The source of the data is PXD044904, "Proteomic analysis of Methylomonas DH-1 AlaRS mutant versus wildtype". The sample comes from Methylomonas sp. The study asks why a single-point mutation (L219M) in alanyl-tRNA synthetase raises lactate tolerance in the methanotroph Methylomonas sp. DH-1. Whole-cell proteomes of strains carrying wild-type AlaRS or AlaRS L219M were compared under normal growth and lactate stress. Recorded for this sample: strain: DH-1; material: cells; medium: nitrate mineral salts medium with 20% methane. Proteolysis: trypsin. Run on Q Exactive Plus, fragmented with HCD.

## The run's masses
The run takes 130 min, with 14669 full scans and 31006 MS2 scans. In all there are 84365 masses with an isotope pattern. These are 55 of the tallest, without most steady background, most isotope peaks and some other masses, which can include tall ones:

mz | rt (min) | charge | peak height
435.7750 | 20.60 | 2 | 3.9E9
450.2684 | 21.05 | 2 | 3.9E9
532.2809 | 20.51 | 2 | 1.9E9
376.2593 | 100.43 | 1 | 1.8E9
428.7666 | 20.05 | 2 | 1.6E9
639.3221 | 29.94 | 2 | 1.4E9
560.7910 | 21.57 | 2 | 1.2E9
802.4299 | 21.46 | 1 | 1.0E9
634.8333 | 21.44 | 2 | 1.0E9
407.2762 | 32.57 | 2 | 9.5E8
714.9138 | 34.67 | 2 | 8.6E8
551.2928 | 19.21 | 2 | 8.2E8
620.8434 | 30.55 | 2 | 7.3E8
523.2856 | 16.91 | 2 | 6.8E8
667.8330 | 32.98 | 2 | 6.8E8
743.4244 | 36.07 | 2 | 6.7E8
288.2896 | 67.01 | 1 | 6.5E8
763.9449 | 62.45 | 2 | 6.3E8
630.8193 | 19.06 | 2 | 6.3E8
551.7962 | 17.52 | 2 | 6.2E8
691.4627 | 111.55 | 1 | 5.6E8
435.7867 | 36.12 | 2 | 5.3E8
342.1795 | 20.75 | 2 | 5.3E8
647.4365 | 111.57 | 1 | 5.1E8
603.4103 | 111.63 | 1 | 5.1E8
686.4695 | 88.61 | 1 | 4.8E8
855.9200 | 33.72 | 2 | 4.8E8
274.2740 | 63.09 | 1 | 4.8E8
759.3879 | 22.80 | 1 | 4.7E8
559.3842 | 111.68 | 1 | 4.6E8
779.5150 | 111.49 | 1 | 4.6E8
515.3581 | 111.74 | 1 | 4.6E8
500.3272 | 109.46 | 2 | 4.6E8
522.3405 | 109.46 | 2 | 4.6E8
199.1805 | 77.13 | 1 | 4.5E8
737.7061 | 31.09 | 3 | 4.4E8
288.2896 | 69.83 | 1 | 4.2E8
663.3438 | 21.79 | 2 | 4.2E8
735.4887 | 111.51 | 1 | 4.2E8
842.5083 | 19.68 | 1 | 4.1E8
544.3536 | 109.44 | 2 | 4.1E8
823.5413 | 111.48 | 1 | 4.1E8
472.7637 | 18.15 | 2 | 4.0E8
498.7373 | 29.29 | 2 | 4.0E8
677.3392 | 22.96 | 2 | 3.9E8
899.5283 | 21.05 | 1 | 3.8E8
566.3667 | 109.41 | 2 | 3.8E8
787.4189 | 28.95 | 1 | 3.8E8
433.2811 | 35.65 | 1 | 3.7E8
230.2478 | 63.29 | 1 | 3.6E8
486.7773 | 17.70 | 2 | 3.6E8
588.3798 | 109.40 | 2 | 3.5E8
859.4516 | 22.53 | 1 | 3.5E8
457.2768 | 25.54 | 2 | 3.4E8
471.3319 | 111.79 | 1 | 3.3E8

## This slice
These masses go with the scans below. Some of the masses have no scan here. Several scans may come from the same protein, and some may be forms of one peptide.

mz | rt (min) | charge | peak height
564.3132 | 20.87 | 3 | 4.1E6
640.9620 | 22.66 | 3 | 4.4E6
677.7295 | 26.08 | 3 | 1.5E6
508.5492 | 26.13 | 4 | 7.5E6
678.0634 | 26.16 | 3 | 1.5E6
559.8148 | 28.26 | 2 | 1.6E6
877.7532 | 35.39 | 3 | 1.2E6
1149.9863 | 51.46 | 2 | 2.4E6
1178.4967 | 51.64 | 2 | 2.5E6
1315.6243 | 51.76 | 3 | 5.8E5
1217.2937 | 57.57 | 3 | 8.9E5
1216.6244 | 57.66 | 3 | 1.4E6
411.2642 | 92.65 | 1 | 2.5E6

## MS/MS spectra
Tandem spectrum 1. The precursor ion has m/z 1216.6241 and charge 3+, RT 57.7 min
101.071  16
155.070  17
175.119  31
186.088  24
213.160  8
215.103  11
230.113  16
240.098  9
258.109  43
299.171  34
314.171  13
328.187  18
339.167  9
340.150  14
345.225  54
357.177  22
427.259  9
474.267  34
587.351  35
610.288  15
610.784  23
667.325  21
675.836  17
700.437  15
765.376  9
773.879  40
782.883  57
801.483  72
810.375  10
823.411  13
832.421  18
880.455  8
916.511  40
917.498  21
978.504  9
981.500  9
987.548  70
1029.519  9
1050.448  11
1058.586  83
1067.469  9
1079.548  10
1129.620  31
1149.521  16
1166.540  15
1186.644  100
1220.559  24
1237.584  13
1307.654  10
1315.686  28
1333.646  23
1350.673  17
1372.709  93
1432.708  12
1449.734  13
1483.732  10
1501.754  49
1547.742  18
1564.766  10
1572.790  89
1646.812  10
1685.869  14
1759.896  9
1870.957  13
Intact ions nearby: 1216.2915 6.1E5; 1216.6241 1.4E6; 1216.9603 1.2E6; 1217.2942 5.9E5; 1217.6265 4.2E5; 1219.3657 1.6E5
Peptide call: QEVETGSAQHVAIVDVLGQIAEGEGAAADTIIEGLR isolated at M+1 (very strong, 99%)
Protein: Peptidase S49 (A1507_06790, A0A177NNH6, Methylomonas koyamae)
Identified fragments: 1186.644 is y12 | 1372.709 is y14 | 1572.790 is y16 | 1058.586 is y10 | 801.483 is y7 | 987.548 is y9 | 782.883 is b15(2+) | 345.225 is y3 | 1501.754 is y15 | 258.109 is b2 | 773.879 is b15-18(2+) | 916.511 is y8 | 587.351 is y5 | 474.267 is y4 | 299.171 is int LGQ | 1129.620 is y11 | 175.119 is y1 | 1315.686 is y13 | 186.088 is int GQ | 1220.559 is b12-17 | 610.784 is b12-17(2+) | 1333.646 is b13-17 | 357.177 is b3 | 667.325 is b13-17(2+) | 328.187 is int IVD | 832.421 is b16(2+) | 1547.742 is b15-17 | 675.836 is b13(2+) | 1350.673 is b13 | 1149.521 is b11-17 | 230.113 is a2 | 101.071 is a1 | 610.288 is b12-18(2+) | 1166.540 is b11 | 700.437 is y6 | 1685.869 is y17 | 340.150 is b3-17 | 1870.957 is y19 | 1237.584 is b12 | 823.411 is b16-18(2+) | 1449.734 is b14 | 314.171 is int VDV | 1432.708 is b14-17 | 215.103 is int VD | 1050.448 is b10-17 | 1564.766 is b15 | 1483.732 is y15-18 | 1646.812 is b16-17 | 240.098 is b2-18 | 1067.469 is b10 | 339.167 is b3-18 | 1759.896 is y35(2+) | 981.500 is b19(2+) | 213.160 is int IV | 880.455 is b17-17(2+)

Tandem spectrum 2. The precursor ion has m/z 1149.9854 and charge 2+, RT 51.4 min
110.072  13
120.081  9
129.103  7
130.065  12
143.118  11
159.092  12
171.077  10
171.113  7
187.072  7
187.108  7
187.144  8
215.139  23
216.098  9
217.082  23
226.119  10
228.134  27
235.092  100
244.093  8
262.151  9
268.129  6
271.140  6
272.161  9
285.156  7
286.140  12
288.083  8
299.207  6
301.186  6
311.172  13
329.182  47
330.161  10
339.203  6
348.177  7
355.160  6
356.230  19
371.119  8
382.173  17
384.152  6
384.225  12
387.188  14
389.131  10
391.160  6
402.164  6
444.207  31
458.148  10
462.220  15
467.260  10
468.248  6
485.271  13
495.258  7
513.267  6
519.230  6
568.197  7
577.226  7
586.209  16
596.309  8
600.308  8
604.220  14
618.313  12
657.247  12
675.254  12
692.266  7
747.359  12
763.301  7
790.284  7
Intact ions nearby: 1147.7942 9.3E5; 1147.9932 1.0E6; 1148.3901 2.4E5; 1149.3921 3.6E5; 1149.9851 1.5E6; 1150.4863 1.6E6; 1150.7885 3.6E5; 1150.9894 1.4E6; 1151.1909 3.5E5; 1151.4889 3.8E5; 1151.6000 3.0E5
Peptide call: GDDTSGAADFENWSVEGVGGLTD (strong, 90%)
Protein: Uncharacterized protein (A1507_13900, A0A177NBX9, Methylomonas koyamae)
Identified fragments: 235.092 is y2 | 329.182 is int GGLT | 444.207 is y5-18 | 228.134 is int GGL | 215.139 is int LT | 217.082 is y2-18 | 586.209 is b7-18 | 462.220 is y5 | 387.188 is y4-18 | 604.220 is b7 | 657.247 is b8-18 | 675.254 is b8 | 747.359 is y8 | 159.092 is Imm-W | 286.140 is int VEG | 618.313 is y7 | 143.118 is int GL-28 | 458.148 is b5-18 | 389.131 is b4 | 216.098 is int SGA | 272.161 is int GLT | 120.081 is Imm-F | 371.119 is b4-18 | 244.093 is int EN | 288.083 is b3 | 187.144 is int LT-28 | 348.177 is y3 | 187.072 is int AD | 790.284 is b9 | 171.113 is int GL | 187.108 is int SV | 391.160 is int FEN | 271.140 is int GVGG | 268.129 is int VEG-18

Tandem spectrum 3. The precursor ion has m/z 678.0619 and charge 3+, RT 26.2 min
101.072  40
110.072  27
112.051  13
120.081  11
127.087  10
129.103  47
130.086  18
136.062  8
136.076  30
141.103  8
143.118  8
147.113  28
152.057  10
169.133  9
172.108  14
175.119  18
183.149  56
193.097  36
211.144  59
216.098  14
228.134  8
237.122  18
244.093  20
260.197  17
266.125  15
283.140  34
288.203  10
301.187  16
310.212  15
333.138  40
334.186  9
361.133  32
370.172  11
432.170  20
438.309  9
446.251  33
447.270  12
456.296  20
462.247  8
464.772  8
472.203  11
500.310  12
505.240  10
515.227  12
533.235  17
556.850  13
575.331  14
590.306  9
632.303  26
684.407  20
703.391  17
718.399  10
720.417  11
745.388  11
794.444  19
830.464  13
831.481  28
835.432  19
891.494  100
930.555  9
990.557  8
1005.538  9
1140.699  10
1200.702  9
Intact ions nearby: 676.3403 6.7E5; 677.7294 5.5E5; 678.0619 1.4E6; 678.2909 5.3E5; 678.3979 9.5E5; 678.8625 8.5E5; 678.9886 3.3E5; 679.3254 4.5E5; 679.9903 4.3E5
Peptide call: LPVHQQKPLVPGQSYVLK isolated at M+1 (very strong, 99%)
Protein: Uncharacterized protein (A1356_18860, A0A291IH25, Methylomonas koyamae)
Identified fragments: 891.494 is y8 | 211.144 is b2 | 183.149 is a2 | 129.103 is y1-18 | 101.072 is Imm-Q | 283.140 is int PGQ | 446.251 is y8(2+) | 136.076 is Imm-Y | 831.481 is b7 | 147.113 is y1 | 110.072 is Imm-H | 632.303 is int PGQSYV | 794.444 is y7 | 130.086 is y1-17 | 260.197 is y2 | 703.391 is b6 | 533.235 is int PGQSY | 310.212 is b3 | 266.125 is int HQ | 216.098 is int QS | 575.331 is b5 | 447.270 is b4 | 720.417 is y13-17(2+) | 370.172 is int PGQS | 718.399 is int PVHQQK | 1140.699 is b10 | 334.186 is int PVH | 438.309 is int KPLV | 590.306 is int PVHQQ | 1200.702 is y11 | 990.557 is y9 | 464.772 is b8(2+) | 462.247 is int PVHQ

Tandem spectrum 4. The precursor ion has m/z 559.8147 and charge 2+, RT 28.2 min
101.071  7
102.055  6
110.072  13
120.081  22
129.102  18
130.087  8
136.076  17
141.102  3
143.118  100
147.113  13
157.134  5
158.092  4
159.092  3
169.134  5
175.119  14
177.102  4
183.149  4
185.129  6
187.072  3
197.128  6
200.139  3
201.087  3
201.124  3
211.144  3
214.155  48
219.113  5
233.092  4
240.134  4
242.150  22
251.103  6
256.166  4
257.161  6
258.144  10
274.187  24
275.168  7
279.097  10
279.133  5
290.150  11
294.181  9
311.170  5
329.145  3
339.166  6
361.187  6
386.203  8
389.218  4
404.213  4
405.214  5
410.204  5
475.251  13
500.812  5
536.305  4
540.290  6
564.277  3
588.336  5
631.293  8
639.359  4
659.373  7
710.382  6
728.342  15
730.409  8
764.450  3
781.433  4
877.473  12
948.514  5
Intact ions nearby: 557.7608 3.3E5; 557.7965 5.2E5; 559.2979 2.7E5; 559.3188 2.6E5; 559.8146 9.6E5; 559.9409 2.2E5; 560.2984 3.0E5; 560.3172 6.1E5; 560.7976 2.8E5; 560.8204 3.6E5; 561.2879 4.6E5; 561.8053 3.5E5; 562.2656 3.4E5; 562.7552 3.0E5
Peptide call: [Carbamidomethyl]-LAFAAIAEQK (strong, 85%)
Protein: Peptidase S49 (A1507_06790, A0A177NNH6, Methylomonas koyamae)
Identified fragments: 143.118 is a1 | 214.155 is a2 | 120.081 is Imm-F | 242.150 is b2 | 129.102 is y1-18 | 147.113 is y1 | 475.251 is y4 | 877.473 is y8 | 290.150 is int AFA | 258.144 is y2-17 | 386.203 is y3-18 | 130.087 is y1-17 | 730.409 is y7 | 659.373 is y6 | 101.071 is Imm-Q | 275.168 is y2 | 185.129 is int AI | 102.055 is Imm-E | 257.161 is y2-18 | 361.187 is int AFAA | 219.113 is int AF | 588.336 is y5 | 948.514 is y9 | 157.134 is int AI-28 | 256.166 is int AAI | 389.218 is b3 | 404.213 is y3 | 201.087 is int AE | 329.145 is int AEQ

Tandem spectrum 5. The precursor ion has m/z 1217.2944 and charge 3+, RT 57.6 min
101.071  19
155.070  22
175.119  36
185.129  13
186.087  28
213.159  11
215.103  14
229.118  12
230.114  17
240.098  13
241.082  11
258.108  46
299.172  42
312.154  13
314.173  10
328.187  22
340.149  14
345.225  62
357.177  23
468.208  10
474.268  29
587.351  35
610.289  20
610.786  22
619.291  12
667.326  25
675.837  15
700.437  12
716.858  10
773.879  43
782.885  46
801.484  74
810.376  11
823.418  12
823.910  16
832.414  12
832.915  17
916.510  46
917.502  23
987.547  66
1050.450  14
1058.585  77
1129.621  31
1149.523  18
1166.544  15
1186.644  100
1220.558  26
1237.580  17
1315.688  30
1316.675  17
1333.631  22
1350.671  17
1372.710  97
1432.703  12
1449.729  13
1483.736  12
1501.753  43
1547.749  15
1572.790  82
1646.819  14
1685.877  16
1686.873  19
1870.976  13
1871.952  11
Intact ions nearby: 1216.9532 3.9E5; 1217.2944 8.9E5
Peptide call: QEVETGSAQHVAIVDVLGQIAEGEGAAADTIIEGLR isolated at M+3 (very strong, 99%)
Protein: Peptidase S49 (A1507_06790, A0A177NNH6, Methylomonas koyamae)
Identified fragments: 1186.644 is y12 | 1372.710 is y14 | 1572.790 is y16 | 1058.585 is y10 | 801.484 is y7 | 987.547 is y9 | 345.225 is y3 | 916.510 is y8 | 782.885 is b15(2+) | 258.108 is b2 | 1501.753 is y15 | 773.879 is b15-18(2+) | 299.172 is int LGQ | 175.119 is y1 | 587.351 is y5 | 1129.621 is y11 | 1315.688 is y13 | 474.268 is y4 | 186.087 is int GQ | 1220.558 is b12-17 | 667.326 is b13-17(2+) | 357.177 is b3 | 1333.631 is b13-17 | 610.786 is b12-17(2+) | 328.187 is int IVD | 610.289 is b12-18(2+) | 101.071 is a1 | 1686.873 is y34-17(2+) | 1149.523 is b11-17 | 832.915 is b16(2+)+i | 1350.671 is b13 | 230.114 is a2 | 1237.580 is b12 | 1685.877 is y17 | 823.910 is b16-17(2+) | 675.837 is b13(2+) | 1166.544 is b11 | 1050.450 is b10-17 | 340.149 is b3-17 | 215.103 is int VD | 240.098 is b2-18 | 1449.729 is b14 | 185.129 is int AI | 832.414 is b16(2+) | 229.118 is int EV | 823.418 is b16-18(2+) | 700.437 is y6 | 619.291 is b12(2+) | 1432.703 is b14-17 | 1483.736 is y15-18 | 213.159 is int IV | 241.082 is b2-17 | 716.858 is b14-17(2+) | 468.208 is b4-18 | 314.173 is int VDV

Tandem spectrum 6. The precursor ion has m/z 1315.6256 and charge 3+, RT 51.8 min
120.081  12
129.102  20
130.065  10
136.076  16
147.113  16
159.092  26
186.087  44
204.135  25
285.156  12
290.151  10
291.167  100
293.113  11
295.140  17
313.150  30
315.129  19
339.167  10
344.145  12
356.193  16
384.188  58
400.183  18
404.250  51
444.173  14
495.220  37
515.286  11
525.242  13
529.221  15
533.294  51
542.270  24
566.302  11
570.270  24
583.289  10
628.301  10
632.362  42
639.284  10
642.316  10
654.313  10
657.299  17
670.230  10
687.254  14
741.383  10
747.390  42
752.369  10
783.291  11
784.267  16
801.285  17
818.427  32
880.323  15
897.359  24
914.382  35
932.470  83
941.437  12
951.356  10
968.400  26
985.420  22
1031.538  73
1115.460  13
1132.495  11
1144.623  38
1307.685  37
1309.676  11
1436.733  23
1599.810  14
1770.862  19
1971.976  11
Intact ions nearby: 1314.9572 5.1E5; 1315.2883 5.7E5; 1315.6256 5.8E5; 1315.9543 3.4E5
Peptide call: NAEEDQNLAFAAQPTNAWSLGNYEYIVNADVEISGK isolated at M+3 (very strong, 98%)
Protein: Uncharacterized protein (A1507_13900, A0A177NBX9, Methylomonas koyamae)
Identified fragments: 291.167 is y3 | 932.470 is y9 | 1031.538 is y10 | 384.188 is int PTNA | 404.250 is y4 | 533.294 is y5 | 186.087 is b2 | 632.362 is y6 | 747.390 is y7 | 1144.623 is y11 | 1307.685 is y12 | 914.382 is b8 | 818.427 is y8 | 313.150 is int PTN | 159.092 is Imm-W | 968.400 is b9-17 | 204.135 is y2 | 570.270 is int PTNAW | 897.359 is b8-17 | 1436.733 is y13 | 985.420 is b9 | 129.102 is y1-18 | 315.129 is b3 | 1770.862 is y16 | 400.183 is int VNAD | 657.299 is int PTNAWS | 295.140 is int PTN-18 | 136.076 is Imm-Y | 784.267 is b7-17 | 356.193 is int QNL | 147.113 is y1 | 687.254 is b6 | 444.173 is b4 | 1115.460 is b10-17 | 120.081 is Imm-F | 344.145 is int DVE | 285.156 is int LGN | 783.291 is b7-18 | 293.113 is int YE | 515.286 is y5-18 | 1132.495 is b10 | 670.230 is b6-17 | 290.151 is int AFA

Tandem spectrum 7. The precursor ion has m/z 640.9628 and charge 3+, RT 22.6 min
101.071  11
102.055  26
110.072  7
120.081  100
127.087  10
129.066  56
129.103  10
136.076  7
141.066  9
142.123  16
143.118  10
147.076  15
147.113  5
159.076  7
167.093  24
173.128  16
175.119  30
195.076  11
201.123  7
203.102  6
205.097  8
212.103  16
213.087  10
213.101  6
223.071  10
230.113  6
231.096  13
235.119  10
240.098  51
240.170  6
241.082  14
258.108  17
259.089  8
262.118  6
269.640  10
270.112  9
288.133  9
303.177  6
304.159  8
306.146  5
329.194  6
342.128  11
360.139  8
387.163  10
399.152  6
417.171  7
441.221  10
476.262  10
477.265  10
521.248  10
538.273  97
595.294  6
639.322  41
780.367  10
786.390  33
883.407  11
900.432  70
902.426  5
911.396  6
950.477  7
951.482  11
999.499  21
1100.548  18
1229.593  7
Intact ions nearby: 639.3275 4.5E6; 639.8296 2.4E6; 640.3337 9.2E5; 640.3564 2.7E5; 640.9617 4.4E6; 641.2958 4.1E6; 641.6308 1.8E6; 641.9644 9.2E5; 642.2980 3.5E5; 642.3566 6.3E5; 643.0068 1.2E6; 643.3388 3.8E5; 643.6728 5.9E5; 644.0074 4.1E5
Peptide call: EQFGTEETVNFTPHER (very strong, 99%)
Protein: Peptidase S49 (A1507_06790, A0A177NNH6, Methylomonas koyamae)
Identified fragments: 120.081 is Imm-F | 538.273 is y4 | 900.432 is y7 | 240.098 is b2-18 | 639.322 is y5 | 786.390 is y6 | 175.119 is y1 | 102.055 is a1 | 999.499 is y8 | 1100.548 is y9 | 258.108 is b2 | 173.128 is int TV-28 | 241.082 is b2-17 | 231.096 is int TE | 883.407 is y7-17 | 101.071 is Imm-Q | 342.128 is int TEE-18 | 521.248 is y4-17 | 387.163 is b3-18 | 441.221 is y3 | 213.087 is int TE-18 | 269.640 is y4(2+) | 235.119 is int PH | 288.133 is int FGT-18 | 141.066 is int GT-18 | 360.139 is int TEE | 205.097 is int FG | 304.159 is y2 | 1229.593 is y10 | 201.123 is int TV | 159.076 is int GT | 110.072 is Imm-H | 230.113 is a2 | 203.102 is int TE-28 | 262.118 is int NF | 306.146 is int FGT

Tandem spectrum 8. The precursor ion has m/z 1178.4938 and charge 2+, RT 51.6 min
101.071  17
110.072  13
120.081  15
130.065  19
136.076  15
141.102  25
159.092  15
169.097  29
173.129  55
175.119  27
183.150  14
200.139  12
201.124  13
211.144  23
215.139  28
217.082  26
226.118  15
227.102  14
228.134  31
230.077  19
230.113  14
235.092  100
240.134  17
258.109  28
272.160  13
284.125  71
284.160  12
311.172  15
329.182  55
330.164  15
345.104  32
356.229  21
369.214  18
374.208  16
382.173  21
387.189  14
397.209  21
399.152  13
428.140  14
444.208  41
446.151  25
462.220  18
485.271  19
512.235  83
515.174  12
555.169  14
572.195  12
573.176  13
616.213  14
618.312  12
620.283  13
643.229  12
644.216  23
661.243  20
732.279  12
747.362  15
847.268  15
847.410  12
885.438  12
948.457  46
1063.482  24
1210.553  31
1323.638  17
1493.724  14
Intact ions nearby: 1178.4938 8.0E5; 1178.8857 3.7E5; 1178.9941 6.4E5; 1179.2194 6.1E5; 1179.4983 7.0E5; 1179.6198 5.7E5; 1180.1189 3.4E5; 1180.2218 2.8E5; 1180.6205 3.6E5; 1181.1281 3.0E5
Peptide call: [Carbamidomethyl]-GDDTSGAADFENWSVEGVGGLTD (weak, 40%)
Protein: Uncharacterized protein (A1507_13900, A0A177NBX9, Methylomonas koyamae), if the peptide is right
Identified fragments: 235.092 is y2 | 329.182 is int GGLT | 444.208 is y5-18 | 345.104 is b3 | 228.134 is int GGL | 258.109 is int AAD | 217.082 is y2-18 | 446.151 is b4 | 661.243 is b7 | 230.077 is b2 | 462.220 is y5 | 330.164 is y3-18 | 120.081 is Imm-F | 159.092 is Imm-W | 428.140 is b4-18 | 387.189 is y4-18 | 272.160 is int GLT | 515.174 is b5-18 | 643.229 is b7-18 | 732.279 is b8 | 572.195 is b6-18 | 618.312 is y7

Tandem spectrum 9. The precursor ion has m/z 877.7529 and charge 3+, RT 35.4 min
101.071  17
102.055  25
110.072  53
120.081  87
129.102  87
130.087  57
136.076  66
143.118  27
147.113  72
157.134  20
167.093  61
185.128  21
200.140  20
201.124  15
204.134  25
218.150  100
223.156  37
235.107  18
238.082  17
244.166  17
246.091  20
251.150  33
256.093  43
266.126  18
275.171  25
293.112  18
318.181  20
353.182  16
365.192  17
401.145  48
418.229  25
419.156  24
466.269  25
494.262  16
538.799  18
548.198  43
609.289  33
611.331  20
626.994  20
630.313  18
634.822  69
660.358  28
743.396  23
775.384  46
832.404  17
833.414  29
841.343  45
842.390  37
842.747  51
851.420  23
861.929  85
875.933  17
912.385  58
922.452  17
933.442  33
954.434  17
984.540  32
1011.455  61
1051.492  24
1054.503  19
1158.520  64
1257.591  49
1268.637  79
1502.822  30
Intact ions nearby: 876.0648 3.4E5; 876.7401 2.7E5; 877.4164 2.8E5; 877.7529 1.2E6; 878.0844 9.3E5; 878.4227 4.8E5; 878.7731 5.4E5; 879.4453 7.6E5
Peptide call: no peptide assigned

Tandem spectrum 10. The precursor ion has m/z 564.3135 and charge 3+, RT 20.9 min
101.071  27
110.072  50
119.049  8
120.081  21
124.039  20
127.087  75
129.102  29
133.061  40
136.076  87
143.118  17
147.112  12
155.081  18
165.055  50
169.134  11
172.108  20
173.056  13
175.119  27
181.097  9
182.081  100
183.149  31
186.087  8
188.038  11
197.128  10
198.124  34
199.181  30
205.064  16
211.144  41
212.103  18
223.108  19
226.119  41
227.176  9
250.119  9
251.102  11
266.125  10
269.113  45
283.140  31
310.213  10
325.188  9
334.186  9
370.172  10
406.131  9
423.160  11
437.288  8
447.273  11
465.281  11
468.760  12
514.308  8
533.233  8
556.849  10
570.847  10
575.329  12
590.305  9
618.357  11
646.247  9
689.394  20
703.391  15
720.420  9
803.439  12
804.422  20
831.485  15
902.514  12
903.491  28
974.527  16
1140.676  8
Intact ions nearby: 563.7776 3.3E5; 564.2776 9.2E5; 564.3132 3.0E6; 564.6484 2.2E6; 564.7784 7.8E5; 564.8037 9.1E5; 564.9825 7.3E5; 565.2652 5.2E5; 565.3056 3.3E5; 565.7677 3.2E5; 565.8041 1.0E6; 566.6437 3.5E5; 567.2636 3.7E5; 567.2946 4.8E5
Peptide call: LPVHQQKPLVPGQSY (very strong, 99%)
Protein: Uncharacterized protein (A1356_18860, A0A291IH25, Methylomonas koyamae)
Identified fragments: 182.081 is y1 | 136.076 is Imm-Y | 110.072 is Imm-H | 269.113 is y2 | 211.144 is b2 | 183.149 is a2 | 283.140 is int PGQ | 101.071 is Imm-Q | 831.485 is b7 | 703.391 is b6 | 575.329 is b5 | 447.273 is b4 | 251.102 is y2-18 | 310.213 is b3 | 570.847 is b10(2+) | 370.172 is int PGQS | 590.305 is int PVHQQ | 334.186 is int PVH | 533.233 is y5-18

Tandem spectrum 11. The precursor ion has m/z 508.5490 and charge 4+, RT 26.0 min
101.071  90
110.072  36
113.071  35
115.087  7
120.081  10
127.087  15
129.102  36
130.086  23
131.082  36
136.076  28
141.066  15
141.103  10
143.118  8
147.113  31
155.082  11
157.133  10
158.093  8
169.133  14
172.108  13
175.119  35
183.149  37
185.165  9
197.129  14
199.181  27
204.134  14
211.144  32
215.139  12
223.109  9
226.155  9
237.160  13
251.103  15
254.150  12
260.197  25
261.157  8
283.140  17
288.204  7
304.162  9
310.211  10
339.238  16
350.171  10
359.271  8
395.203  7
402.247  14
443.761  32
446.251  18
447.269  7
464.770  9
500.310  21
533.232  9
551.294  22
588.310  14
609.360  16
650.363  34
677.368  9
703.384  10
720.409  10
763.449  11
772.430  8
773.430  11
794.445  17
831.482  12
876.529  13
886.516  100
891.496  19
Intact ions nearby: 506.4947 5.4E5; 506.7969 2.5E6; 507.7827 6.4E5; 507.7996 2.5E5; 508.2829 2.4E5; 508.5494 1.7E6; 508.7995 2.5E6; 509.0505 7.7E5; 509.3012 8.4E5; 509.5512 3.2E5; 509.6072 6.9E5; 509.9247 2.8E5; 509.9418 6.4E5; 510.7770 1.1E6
Compared with scan 10, this peptide measures about 340.25 Da heavier. Recurring here: scan 10's b2, b3, b4, b6 and b7. Shifted by that mass: that scan's y2 to 609.360 (y5 here).
Peptide call: LPVHQQKPLVPGQSYVLK (very strong, 99%)
Protein: Uncharacterized protein (A1356_18860, A0A291IH25, Methylomonas koyamae)
Identified fragments: 101.071 is Imm-Q | 183.149 is a2 | 129.102 is y1-18 | 110.072 is Imm-H | 211.144 is b2 | 147.113 is y1 | 136.076 is Imm-Y | 260.197 is y2 | 130.086 is y1-17 | 891.496 is y8 | 446.251 is y8(2+) | 283.140 is int PGQ | 794.445 is y7 | 609.360 is y5 | 339.238 is int KPL | 254.150 is int VPG | 831.482 is b7 | 720.409 is y13-17(2+) | 350.171 is int SYV | 310.211 is b3 | 703.384 is b6 | 533.232 is int PGQSY | 464.770 is b8(2+) | 359.271 is y3 | 447.269 is b4

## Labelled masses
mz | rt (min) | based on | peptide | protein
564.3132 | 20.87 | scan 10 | LPVHQQKPLVPGQSY | Uncharacterized protein (A0A291IH25)
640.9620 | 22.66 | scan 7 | EQFGTEETVNFTPHER | Peptidase S49 (A0A177NNH6)
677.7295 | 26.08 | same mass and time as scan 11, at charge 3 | LPVHQQKPLVPGQSYVLK | Uncharacterized protein (A0A291IH25)
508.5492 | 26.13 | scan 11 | LPVHQQKPLVPGQSYVLK | Uncharacterized protein (A0A291IH25)
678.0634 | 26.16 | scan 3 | LPVHQQKPLVPGQSYVLK isolated at M+1 | Uncharacterized protein (A0A291IH25)
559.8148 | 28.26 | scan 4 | [Carbamidomethyl]-LAFAAIAEQK | Peptidase S49 (A0A177NNH6)
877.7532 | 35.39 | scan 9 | unassigned | -
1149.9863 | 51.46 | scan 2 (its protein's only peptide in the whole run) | GDDTSGAADFENWSVEGVGGLTD | Uncharacterized protein (A0A177NBX9) (rests on one peptide)
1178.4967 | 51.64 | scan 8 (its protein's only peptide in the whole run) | [Carbamidomethyl]-GDDTSGAADFENWSVEGVGGLTD (only a guess) | Uncharacterized protein (A0A177NBX9), if the peptide is right (rests on one peptide)
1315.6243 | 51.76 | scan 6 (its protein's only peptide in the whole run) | NAEEDQNLAFAAQPTNAWSLGNYEYIVNADVEISGK isolated at M+3 | Uncharacterized protein (A0A177NBX9) (rests on one peptide)
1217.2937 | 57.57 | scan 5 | QEVETGSAQHVAIVDVLGQIAEGEGAAADTIIEGLR isolated at M+3 | Peptidase S49 (A0A177NNH6)
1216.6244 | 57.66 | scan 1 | QEVETGSAQHVAIVDVLGQIAEGEGAAADTIIEGLR isolated at M+1 | Peptidase S49 (A0A177NNH6)
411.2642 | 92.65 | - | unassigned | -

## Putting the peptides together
- Scans 1, 4, 5 and 7: 3 peptides of Peptidase S49 (A1507_06790, A0A177NNH6, Methylomonas koyamae). These scans cover residues 26-35, 66-101 and 282-297 of its 324 residues.
- Scans 2 and 6: 2 peptides of Uncharacterized protein (A1507_13900, A0A177NBX9, Methylomonas koyamae). These scans cover residues 69-104 and 122-144 of its 144 residues. Scan 8 may belong here too.
- Scans 3, 10 and 11: 2 peptides of Uncharacterized protein (A1356_18860, A0A291IH25, Methylomonas koyamae). These scans cover residues 74-91 of its 175 residues.